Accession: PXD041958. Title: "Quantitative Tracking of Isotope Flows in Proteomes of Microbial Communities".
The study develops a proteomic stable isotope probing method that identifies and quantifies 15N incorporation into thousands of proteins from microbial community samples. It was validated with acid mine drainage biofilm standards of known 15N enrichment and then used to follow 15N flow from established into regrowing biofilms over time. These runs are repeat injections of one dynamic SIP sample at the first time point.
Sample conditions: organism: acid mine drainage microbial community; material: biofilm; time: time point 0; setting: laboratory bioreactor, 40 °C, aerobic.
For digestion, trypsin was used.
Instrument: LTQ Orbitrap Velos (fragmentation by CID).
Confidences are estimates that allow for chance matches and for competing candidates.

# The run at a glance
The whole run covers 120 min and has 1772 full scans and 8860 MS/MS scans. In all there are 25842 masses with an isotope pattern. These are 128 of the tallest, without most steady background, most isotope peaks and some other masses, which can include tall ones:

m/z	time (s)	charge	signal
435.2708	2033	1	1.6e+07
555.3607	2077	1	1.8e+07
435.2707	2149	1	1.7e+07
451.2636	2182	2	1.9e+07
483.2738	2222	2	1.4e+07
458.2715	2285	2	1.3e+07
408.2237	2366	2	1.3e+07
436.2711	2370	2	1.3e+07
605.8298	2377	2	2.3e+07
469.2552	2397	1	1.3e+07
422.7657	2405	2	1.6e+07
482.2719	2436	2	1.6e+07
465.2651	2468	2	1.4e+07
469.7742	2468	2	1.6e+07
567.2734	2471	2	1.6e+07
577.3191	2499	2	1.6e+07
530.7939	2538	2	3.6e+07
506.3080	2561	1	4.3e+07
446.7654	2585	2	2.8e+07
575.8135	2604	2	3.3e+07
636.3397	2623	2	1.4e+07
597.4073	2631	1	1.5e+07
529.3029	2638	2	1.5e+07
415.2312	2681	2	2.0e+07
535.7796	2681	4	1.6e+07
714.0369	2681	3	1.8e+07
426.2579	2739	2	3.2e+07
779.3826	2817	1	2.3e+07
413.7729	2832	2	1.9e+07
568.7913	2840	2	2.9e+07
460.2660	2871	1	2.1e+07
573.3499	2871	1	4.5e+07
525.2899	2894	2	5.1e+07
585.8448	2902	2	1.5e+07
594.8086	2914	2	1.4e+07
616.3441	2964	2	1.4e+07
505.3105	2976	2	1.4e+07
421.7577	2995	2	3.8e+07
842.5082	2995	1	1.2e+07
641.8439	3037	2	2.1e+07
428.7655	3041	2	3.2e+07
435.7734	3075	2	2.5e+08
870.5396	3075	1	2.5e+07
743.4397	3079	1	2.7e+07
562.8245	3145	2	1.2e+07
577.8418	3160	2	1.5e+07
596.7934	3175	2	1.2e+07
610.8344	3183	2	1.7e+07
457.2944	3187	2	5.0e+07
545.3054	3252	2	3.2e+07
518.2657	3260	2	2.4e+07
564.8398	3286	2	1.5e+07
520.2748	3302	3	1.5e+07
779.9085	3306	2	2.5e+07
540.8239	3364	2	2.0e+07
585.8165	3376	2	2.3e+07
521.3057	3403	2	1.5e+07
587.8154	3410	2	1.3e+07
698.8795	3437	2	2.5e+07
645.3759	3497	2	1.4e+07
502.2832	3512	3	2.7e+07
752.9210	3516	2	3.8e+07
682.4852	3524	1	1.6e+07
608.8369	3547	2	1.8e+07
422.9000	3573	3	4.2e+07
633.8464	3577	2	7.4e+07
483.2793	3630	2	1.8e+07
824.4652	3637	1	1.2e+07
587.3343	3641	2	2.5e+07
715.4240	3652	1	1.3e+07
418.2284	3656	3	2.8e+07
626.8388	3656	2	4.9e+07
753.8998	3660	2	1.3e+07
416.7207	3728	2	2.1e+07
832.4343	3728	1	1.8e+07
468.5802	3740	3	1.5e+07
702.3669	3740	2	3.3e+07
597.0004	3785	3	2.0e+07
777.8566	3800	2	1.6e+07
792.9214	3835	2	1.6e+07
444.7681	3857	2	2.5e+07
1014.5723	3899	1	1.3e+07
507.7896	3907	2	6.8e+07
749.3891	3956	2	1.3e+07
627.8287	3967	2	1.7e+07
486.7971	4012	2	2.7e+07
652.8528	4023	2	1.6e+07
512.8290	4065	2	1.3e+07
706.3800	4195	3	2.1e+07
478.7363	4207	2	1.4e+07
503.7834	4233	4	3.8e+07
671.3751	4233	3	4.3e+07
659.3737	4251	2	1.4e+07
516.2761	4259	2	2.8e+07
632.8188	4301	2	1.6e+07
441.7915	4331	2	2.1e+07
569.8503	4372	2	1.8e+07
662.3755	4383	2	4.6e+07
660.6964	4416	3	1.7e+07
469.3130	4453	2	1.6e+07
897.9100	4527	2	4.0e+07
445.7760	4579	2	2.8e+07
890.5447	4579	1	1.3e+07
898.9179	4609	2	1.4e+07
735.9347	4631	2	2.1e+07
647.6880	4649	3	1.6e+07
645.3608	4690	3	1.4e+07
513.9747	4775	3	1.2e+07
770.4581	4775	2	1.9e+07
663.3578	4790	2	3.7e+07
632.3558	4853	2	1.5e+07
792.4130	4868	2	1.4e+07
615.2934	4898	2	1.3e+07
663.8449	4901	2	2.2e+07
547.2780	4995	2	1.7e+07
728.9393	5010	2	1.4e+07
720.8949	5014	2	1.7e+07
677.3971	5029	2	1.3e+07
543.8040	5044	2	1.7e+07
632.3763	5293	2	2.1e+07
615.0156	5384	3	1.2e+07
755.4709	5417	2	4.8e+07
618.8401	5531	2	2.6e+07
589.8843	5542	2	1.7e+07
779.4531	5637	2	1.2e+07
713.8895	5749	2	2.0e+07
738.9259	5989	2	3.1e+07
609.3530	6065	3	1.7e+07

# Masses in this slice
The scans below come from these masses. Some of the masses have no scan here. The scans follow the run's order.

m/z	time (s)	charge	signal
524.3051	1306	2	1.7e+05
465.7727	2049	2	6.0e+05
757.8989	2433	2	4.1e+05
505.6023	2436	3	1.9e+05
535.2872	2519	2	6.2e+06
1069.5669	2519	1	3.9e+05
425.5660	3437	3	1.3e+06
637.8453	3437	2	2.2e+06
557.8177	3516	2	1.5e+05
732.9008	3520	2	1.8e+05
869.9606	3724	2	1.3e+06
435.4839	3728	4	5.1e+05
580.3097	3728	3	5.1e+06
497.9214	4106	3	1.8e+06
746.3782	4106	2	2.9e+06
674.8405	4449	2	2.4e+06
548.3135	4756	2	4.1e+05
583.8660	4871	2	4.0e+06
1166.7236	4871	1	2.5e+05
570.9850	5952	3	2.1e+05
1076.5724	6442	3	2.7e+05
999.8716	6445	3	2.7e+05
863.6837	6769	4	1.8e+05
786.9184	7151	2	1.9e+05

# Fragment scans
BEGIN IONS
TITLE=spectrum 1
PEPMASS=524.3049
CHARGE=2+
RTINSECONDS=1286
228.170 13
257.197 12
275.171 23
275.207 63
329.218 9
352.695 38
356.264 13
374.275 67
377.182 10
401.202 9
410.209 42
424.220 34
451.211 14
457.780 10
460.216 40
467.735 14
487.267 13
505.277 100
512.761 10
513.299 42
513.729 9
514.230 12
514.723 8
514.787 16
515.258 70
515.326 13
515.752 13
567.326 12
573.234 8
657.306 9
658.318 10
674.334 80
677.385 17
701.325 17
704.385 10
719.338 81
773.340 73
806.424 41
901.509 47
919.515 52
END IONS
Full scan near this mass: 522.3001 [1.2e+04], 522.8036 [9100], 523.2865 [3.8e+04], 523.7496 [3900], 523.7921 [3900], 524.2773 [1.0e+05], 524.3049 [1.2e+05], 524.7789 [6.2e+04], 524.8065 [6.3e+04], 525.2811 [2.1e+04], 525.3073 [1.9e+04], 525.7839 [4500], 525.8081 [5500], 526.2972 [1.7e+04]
Top hit: KIETSDVKK - confident
Ions assigned: 257.197 [y2-H2O], 275.207 [y2], 356.264 [y3-H2O], 374.275 [y3], 657.306 [b6-NH3], 674.334 [b6], 677.385 [y6], 806.424 [y7], 919.515 [y8]

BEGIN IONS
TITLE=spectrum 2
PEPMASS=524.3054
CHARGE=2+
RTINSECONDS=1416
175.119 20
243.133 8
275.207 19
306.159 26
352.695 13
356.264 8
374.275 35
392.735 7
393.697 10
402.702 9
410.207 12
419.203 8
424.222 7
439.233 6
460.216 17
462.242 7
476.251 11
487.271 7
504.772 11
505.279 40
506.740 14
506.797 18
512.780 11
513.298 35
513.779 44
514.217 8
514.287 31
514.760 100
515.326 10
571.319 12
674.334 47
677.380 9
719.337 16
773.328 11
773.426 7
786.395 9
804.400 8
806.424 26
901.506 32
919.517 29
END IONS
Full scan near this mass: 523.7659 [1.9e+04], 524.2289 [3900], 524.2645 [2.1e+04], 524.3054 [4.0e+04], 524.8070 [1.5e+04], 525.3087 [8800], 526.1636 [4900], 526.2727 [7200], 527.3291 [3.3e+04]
Same precursor as scan 1, but 2 min later. Shared peaks include that scan's b6, y2, y3, y6 and y7.
Top hit: KIETSDVKK - confident
Ions assigned: 275.207 [y2], 356.264 [y3-H2O], 374.275 [y3], 674.334 [b6], 677.380 [y6], 806.424 [y7]

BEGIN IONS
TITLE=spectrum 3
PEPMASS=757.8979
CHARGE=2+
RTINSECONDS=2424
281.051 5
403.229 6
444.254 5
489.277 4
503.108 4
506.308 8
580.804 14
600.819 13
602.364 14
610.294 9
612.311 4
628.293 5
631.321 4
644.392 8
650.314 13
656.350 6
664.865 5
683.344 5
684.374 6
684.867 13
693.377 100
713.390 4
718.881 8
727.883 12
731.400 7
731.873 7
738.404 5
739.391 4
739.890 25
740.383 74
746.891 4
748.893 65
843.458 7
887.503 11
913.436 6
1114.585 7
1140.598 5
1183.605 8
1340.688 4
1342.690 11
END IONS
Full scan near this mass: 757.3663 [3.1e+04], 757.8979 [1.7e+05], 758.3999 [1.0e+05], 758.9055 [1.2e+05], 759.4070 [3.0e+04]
Top hit: EGKPSEREILNSR - confident
Ions assigned: 444.254 [y7++], 489.277 [y4], 600.819 [y10++], 602.364 [y5], 628.293 [b6], 656.350 [y11-NH3++], 664.865 [y11++], 684.374 [y12-H2O++], 684.867 [y12-NH3++], 693.377 [y12++], 713.390 [y6-H2O], 731.400 [y6], 748.893 [precursor-H2O++], 887.503 [y7], 913.436 [b8], 1183.605 [y10-NH3], 1340.688 [b12]

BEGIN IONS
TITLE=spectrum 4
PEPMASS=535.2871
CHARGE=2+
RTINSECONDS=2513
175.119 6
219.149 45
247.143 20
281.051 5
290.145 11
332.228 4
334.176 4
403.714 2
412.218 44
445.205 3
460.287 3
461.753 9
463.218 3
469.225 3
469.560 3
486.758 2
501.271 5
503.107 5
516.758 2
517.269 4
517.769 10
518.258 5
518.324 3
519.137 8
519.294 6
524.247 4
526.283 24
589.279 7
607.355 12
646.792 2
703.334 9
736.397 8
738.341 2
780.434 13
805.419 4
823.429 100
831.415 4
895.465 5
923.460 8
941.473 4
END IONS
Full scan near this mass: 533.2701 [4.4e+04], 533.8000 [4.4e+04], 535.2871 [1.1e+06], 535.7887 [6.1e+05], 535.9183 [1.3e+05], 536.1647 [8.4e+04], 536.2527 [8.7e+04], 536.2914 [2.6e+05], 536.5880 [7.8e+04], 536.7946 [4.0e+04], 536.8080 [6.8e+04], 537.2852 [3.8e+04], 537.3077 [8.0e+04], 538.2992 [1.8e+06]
Top hit: FVSEFQGKK - confident
Ions assigned: 219.149 [a2], 247.143 [b2], 332.228 [y3], 334.176 [b3], 412.218 [y7++], 445.205 [b4-H2O], 460.287 [y4], 461.753 [y8++], 463.218 [b4], 526.283 [precursor-H2O++], 607.355 [y5], 736.397 [y6], 738.341 [b6], 805.419 [y7-H2O], 823.429 [y7], 895.465 [a8], 923.460 [b8]

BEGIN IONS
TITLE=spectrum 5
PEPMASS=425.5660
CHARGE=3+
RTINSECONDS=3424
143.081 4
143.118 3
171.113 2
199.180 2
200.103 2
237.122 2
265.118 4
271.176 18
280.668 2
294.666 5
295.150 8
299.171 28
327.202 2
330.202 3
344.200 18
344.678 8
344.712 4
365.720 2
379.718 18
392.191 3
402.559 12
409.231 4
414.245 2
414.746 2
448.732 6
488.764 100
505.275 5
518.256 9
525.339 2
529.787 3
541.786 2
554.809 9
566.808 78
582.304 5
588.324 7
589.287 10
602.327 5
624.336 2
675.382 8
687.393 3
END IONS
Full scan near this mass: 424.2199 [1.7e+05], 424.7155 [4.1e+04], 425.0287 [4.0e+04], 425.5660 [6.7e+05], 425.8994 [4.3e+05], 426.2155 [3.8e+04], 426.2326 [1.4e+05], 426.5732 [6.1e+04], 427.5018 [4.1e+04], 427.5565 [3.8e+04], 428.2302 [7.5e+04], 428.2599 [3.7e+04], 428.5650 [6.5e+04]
Top hit: AAGVPELQ(deam)VPHR - leaning
Ions assigned: 143.081 [b2], 200.103 [b3], 271.176 [a4], 295.150 [y2-NH3], 299.171 [b4], 409.231 [y3], 488.764 [y8++], 529.787 [y9-NH3++], 541.786 [b11-H2O++], 566.808 [y10++], 602.327 [y11++]

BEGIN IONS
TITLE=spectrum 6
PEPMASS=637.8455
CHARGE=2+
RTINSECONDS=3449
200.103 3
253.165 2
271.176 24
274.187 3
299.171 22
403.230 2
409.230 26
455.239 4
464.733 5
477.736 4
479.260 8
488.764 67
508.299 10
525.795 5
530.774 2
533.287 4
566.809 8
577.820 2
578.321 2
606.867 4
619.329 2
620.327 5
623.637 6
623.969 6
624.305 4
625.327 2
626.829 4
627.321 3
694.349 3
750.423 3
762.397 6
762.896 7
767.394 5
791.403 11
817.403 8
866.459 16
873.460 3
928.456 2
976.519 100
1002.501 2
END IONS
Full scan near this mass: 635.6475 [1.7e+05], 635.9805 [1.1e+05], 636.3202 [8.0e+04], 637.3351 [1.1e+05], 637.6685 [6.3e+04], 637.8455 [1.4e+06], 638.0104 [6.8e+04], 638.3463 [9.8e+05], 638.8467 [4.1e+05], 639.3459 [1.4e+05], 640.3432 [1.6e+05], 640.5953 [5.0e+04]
Top hit: AAGVPELQ(deam)VPHR - fairly confident
Ions assigned: 200.103 [b3], 271.176 [a4], 299.171 [b4], 409.230 [y3], 488.764 [y8++], 508.299 [y4], 566.809 [y10++], 750.423 [y6], 767.394 [b8], 866.459 [b9], 976.519 [y8]

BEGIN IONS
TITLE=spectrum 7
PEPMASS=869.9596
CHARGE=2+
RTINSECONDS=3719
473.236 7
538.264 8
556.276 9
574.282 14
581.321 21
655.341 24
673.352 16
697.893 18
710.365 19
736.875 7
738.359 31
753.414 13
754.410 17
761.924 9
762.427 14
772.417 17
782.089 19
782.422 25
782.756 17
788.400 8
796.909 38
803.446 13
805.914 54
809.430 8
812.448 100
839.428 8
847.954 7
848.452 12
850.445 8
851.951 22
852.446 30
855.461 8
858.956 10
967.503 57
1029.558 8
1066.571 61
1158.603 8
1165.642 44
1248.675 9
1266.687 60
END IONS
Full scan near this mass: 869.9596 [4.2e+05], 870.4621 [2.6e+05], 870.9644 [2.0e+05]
Top hit: DTQKTVVTGVEMFRK - confident
Ions assigned: 473.236 [b4], 556.276 [b5-H2O], 574.282 [b5], 581.321 [y4], 655.341 [b6-H2O], 673.352 [b6], 697.893 [y12++], 710.365 [y5], 753.414 [y13-NH3++], 754.410 [b7-H2O], 761.924 [y13++], 762.427 [y13++ isotope], 772.417 [b7], 788.400 [b14-NH3++], 796.909 [b14++], 803.446 [y14-H2O++], 809.430 [y6], 812.448 [y14++], 848.452 [y7-H2O], 855.461 [b8-H2O], 967.503 [y8], 1029.558 [b10], 1066.571 [y9], 1158.603 [b11], 1165.642 [y10], 1248.675 [y11-H2O], 1266.687 [y11]

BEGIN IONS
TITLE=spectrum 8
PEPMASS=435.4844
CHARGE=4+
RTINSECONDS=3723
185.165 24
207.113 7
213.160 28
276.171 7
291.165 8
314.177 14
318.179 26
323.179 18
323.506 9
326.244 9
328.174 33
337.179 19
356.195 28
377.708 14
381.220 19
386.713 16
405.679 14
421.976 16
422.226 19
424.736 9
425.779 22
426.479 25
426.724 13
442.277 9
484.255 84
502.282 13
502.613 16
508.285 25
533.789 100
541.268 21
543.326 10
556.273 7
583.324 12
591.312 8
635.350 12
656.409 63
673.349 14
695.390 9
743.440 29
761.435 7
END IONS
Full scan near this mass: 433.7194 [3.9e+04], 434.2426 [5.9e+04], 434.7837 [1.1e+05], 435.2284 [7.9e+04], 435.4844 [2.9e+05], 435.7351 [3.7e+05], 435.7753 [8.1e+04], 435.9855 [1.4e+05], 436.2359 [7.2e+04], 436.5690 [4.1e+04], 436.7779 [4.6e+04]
Top hit: DTQKTVVTGVEMFRK - leaning; else ETQKSVVTGVEMFRK - doubtful
Another sequence also explains some of the peaks.
Ions assigned for the leading candidate: 291.165 [y4++], 328.174 [b6-H2O++], 337.179 [b6++], 356.195 [y9+++], 377.708 [b7-H2O++], 386.713 [b7++], 484.255 [y8++], 508.285 [y13+++], 533.789 [y9++], 556.273 [b5-H2O], 583.324 [y10++], 673.349 [b6]

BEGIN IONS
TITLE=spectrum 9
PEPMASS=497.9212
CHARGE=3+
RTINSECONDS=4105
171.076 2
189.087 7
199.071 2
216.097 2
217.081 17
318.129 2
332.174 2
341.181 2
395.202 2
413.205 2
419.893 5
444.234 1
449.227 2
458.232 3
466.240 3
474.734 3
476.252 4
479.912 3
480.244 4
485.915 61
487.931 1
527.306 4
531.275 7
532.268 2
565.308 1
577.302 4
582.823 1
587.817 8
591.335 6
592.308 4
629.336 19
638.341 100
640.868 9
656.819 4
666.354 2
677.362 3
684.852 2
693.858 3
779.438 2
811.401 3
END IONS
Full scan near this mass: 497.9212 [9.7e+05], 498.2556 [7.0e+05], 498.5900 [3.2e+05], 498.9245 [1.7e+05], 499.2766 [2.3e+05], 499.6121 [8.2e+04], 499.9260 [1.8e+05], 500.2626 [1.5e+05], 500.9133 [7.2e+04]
Top hit: SETLLHSFTPMTK - confident
Ions assigned: 189.087 [a2], 199.071 [b2-H2O], 217.081 [b2], 318.129 [b3], 332.174 [b6-H2O++], 341.181 [b6++], 413.205 [b4-H2O], 449.227 [b8-H2O++], 458.232 [b8++], 474.734 [y8++], 476.252 [y4], 531.275 [y9++], 577.302 [y5], 587.817 [y10++], 629.336 [y11-H2O++], 638.341 [y11++], 693.858 [y12-H2O++], 811.401 [y7]

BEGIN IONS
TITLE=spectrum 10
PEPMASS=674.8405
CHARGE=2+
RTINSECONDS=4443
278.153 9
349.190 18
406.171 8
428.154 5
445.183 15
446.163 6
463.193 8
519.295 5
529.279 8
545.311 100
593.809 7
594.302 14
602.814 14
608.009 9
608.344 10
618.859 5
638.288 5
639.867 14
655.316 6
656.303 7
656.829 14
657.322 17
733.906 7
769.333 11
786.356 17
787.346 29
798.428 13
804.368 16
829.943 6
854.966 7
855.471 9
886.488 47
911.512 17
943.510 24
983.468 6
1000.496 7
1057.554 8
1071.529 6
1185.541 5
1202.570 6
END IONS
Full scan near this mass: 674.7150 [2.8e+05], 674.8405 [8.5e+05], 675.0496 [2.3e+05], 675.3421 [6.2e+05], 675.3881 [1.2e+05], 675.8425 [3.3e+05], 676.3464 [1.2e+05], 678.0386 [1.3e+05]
Top hit: GSFNGPLMPVAMK - confident
Ions assigned: 278.153 [y2], 349.190 [y3], 406.171 [b4], 445.183 [b5-H2O], 446.163 [b5-NH3], 463.193 [b5], 529.279 [y10++], 545.311 [y5], 594.302 [y11-NH3++], 602.814 [y11++], 655.316 [b7-H2O], 656.303 [b7-NH3], 786.356 [b8-H2O], 787.346 [b8-NH3], 804.368 [b8], 886.488 [y8], 943.510 [y9], 983.468 [b10-NH3], 1000.496 [b10], 1057.554 [y10], 1071.529 [b11], 1185.541 [b12-NH3], 1202.570 [b12]

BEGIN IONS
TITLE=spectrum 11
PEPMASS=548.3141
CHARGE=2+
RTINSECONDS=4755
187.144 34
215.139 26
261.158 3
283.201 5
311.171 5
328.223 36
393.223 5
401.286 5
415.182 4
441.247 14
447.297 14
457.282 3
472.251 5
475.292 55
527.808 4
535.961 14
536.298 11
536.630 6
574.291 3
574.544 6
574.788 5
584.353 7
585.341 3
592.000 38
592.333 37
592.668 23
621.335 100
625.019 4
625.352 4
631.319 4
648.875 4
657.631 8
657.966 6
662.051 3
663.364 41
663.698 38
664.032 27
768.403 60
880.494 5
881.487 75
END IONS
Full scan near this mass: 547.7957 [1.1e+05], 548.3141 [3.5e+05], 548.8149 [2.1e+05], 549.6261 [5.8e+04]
Top hit: TLLFPVSYR - fairly confident
Ions assigned: 187.144 [a2], 215.139 [b2], 261.158 [internal LF], 311.171 [y5++], 328.223 [b3], 441.247 [y7++], 447.297 [a4], 457.282 [b4-H2O], 475.292 [b4], 621.335 [y5], 768.403 [y6], 881.487 [y7]

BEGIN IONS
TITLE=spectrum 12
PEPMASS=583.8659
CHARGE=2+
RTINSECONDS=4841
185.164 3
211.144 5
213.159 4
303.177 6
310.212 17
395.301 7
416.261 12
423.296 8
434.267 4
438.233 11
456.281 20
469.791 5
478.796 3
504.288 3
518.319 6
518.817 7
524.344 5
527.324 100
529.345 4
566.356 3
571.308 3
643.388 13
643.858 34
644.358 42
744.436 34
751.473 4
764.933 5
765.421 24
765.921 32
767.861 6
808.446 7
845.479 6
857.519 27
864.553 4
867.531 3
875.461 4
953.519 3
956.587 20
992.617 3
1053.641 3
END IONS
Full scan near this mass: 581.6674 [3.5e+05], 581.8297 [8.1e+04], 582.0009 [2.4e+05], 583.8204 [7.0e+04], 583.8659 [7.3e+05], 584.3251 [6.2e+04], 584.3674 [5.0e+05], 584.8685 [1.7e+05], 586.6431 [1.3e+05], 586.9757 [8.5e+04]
Top hit: IPVLTNLIQR - confident
Ions assigned: 185.164 [internal VL-CO], 211.144 [b2], 213.159 [internal VL], 303.177 [y2], 310.212 [b3], 395.301 [a4], 416.261 [y3], 423.296 [b4], 469.791 [y8-H2O++], 478.796 [y8++], 518.319 [y9-H2O++], 518.817 [y9-H2O++ isotope], 524.344 [b5], 527.324 [y9++], 529.345 [y4], 643.388 [y5], 744.436 [y6], 751.473 [b7], 857.519 [y7], 864.553 [b8], 956.587 [y8], 992.617 [b9], 1053.641 [y9]

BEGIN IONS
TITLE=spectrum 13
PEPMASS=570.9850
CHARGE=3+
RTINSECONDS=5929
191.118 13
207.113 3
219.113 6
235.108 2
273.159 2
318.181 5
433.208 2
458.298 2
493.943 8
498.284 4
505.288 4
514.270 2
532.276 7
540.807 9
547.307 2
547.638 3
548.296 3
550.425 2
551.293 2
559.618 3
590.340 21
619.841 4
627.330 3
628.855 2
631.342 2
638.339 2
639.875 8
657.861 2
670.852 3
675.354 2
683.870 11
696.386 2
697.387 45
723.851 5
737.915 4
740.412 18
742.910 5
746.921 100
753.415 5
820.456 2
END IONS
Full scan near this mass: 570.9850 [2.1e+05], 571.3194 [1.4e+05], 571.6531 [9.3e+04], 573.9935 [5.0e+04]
Top hit: not identified

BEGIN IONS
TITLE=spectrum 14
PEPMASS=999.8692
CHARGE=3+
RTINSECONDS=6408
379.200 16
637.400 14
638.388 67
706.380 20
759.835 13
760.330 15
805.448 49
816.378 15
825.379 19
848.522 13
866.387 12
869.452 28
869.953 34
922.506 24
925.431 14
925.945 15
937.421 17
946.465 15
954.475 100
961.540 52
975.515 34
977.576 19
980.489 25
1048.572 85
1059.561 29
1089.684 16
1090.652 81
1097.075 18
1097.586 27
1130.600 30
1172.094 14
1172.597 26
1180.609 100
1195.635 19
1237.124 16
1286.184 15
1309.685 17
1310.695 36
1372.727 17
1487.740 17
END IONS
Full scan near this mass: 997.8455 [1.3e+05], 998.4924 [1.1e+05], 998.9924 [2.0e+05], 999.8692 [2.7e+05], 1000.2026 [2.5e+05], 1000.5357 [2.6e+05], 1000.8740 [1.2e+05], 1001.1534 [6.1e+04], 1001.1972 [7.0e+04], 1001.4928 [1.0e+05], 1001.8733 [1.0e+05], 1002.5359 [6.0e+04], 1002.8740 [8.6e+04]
Top hit: LKAN(deam)PIPIQ(deam)IPIGSEDNFSGVVDLVTMK - leaning
Ions assigned: 379.200 [y3], 638.388 [b6], 706.380 [y6], 805.448 [y7], 848.522 [b8], 954.475 [y18++], 961.540 [y9], 975.515 [b18++], 1048.572 [y10], 1090.652 [b10], 1097.075 [b21++], 1097.586 [b21++ isotope], 1172.094 [y22-NH3++], 1172.597 [y22-NH3++ isotope], 1180.609 [y22++], 1195.635 [y11], 1309.685 [y12]

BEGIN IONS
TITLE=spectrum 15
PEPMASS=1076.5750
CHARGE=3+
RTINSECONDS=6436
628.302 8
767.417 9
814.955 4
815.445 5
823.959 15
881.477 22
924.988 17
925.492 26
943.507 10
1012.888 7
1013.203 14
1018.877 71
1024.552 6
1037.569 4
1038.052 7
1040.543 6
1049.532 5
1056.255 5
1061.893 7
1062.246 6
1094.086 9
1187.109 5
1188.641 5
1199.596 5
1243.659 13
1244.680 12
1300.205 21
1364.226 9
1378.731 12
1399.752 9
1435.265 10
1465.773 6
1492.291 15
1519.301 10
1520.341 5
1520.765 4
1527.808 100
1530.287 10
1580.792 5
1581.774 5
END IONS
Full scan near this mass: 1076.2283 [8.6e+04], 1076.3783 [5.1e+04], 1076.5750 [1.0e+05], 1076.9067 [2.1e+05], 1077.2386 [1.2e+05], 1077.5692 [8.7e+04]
Top hit: ALHNIAEALLEKETLDSPQIDALIQAANAPG isolated at M+1 - fairly confident
Ions assigned: 628.302 [y7], 767.417 [b14++], 814.955 [b15-H2O++], 815.445 [b15-NH3++], 823.959 [b15++], 881.477 [b16++], 924.988 [b17++], 925.492 [b17++ isotope], 1040.543 [y11], 1094.086 [b20++], 1187.109 [b22++], 1243.659 [b23++], 1300.205 [b24++], 1364.226 [b25++], 1378.731 [y14], 1399.752 [b26++], 1435.265 [b27++], 1465.773 [y15], 1492.291 [b28++], 1519.301 [b29-NH3++], 1527.808 [b29++], 1580.792 [y16]

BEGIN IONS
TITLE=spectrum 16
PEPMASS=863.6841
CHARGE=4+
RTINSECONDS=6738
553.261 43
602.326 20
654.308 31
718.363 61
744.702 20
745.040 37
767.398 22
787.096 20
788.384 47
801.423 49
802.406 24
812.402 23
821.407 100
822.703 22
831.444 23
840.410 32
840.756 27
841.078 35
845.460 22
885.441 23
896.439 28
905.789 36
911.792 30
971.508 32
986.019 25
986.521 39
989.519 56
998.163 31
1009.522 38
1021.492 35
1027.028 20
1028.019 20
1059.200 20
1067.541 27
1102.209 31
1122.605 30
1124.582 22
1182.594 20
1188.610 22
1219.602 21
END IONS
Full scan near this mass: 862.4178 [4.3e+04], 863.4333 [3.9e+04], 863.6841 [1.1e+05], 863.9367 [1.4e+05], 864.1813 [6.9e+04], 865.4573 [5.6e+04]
Top hit: AFKEIVEGKHDELPEQAFYMVGTIEEALEK isolated at M+1 - fairly confident
Ions assigned: 718.363 [y6], 744.702 [b19+++], 745.040 [b19+++ isotope], 788.384 [b20+++], 821.407 [b21+++], 831.444 [y7], 840.410 [b22+++], 911.792 [b24+++], 971.508 [y9-H2O], 989.519 [y9], 1021.492 [b27+++], 1059.200 [b28+++], 1102.209 [b29+++], 1122.605 [b10-NH3]

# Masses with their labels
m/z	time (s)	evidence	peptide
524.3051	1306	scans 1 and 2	KIETSDVKK
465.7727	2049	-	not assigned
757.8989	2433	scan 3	EGKPSEREILNSR
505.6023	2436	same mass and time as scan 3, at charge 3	EGKPSEREILNSR
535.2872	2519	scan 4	FVSEFQGKK
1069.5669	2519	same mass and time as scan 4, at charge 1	FVSEFQGKK
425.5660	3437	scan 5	AAGVPELQ(deam)VPHR (uncertain)
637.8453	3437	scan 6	AAGVPELQ(deam)VPHR
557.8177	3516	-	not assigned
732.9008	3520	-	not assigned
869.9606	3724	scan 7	DTQKTVVTGVEMFRK
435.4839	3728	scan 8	DTQKTVVTGVEMFRK (uncertain)
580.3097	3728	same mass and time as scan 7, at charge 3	DTQKTVVTGVEMFRK
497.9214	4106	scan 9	SETLLHSFTPMTK
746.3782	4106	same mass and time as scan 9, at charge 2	SETLLHSFTPMTK
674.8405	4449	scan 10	GSFNGPLMPVAMK
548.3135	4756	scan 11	TLLFPVSYR
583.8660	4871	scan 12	IPVLTNLIQR
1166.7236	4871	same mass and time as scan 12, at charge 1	IPVLTNLIQR
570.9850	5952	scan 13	not assigned
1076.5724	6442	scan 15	ALHNIAEALLEKETLDSPQIDALIQAANAPG isolated at M+1
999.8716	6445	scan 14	LKAN(deam)PIPIQ(deam)IPIGSEDNFSGVVDLVTMK (uncertain)
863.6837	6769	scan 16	AFKEIVEGKHDELPEQAFYMVGTIEEALEK isolated at M+1
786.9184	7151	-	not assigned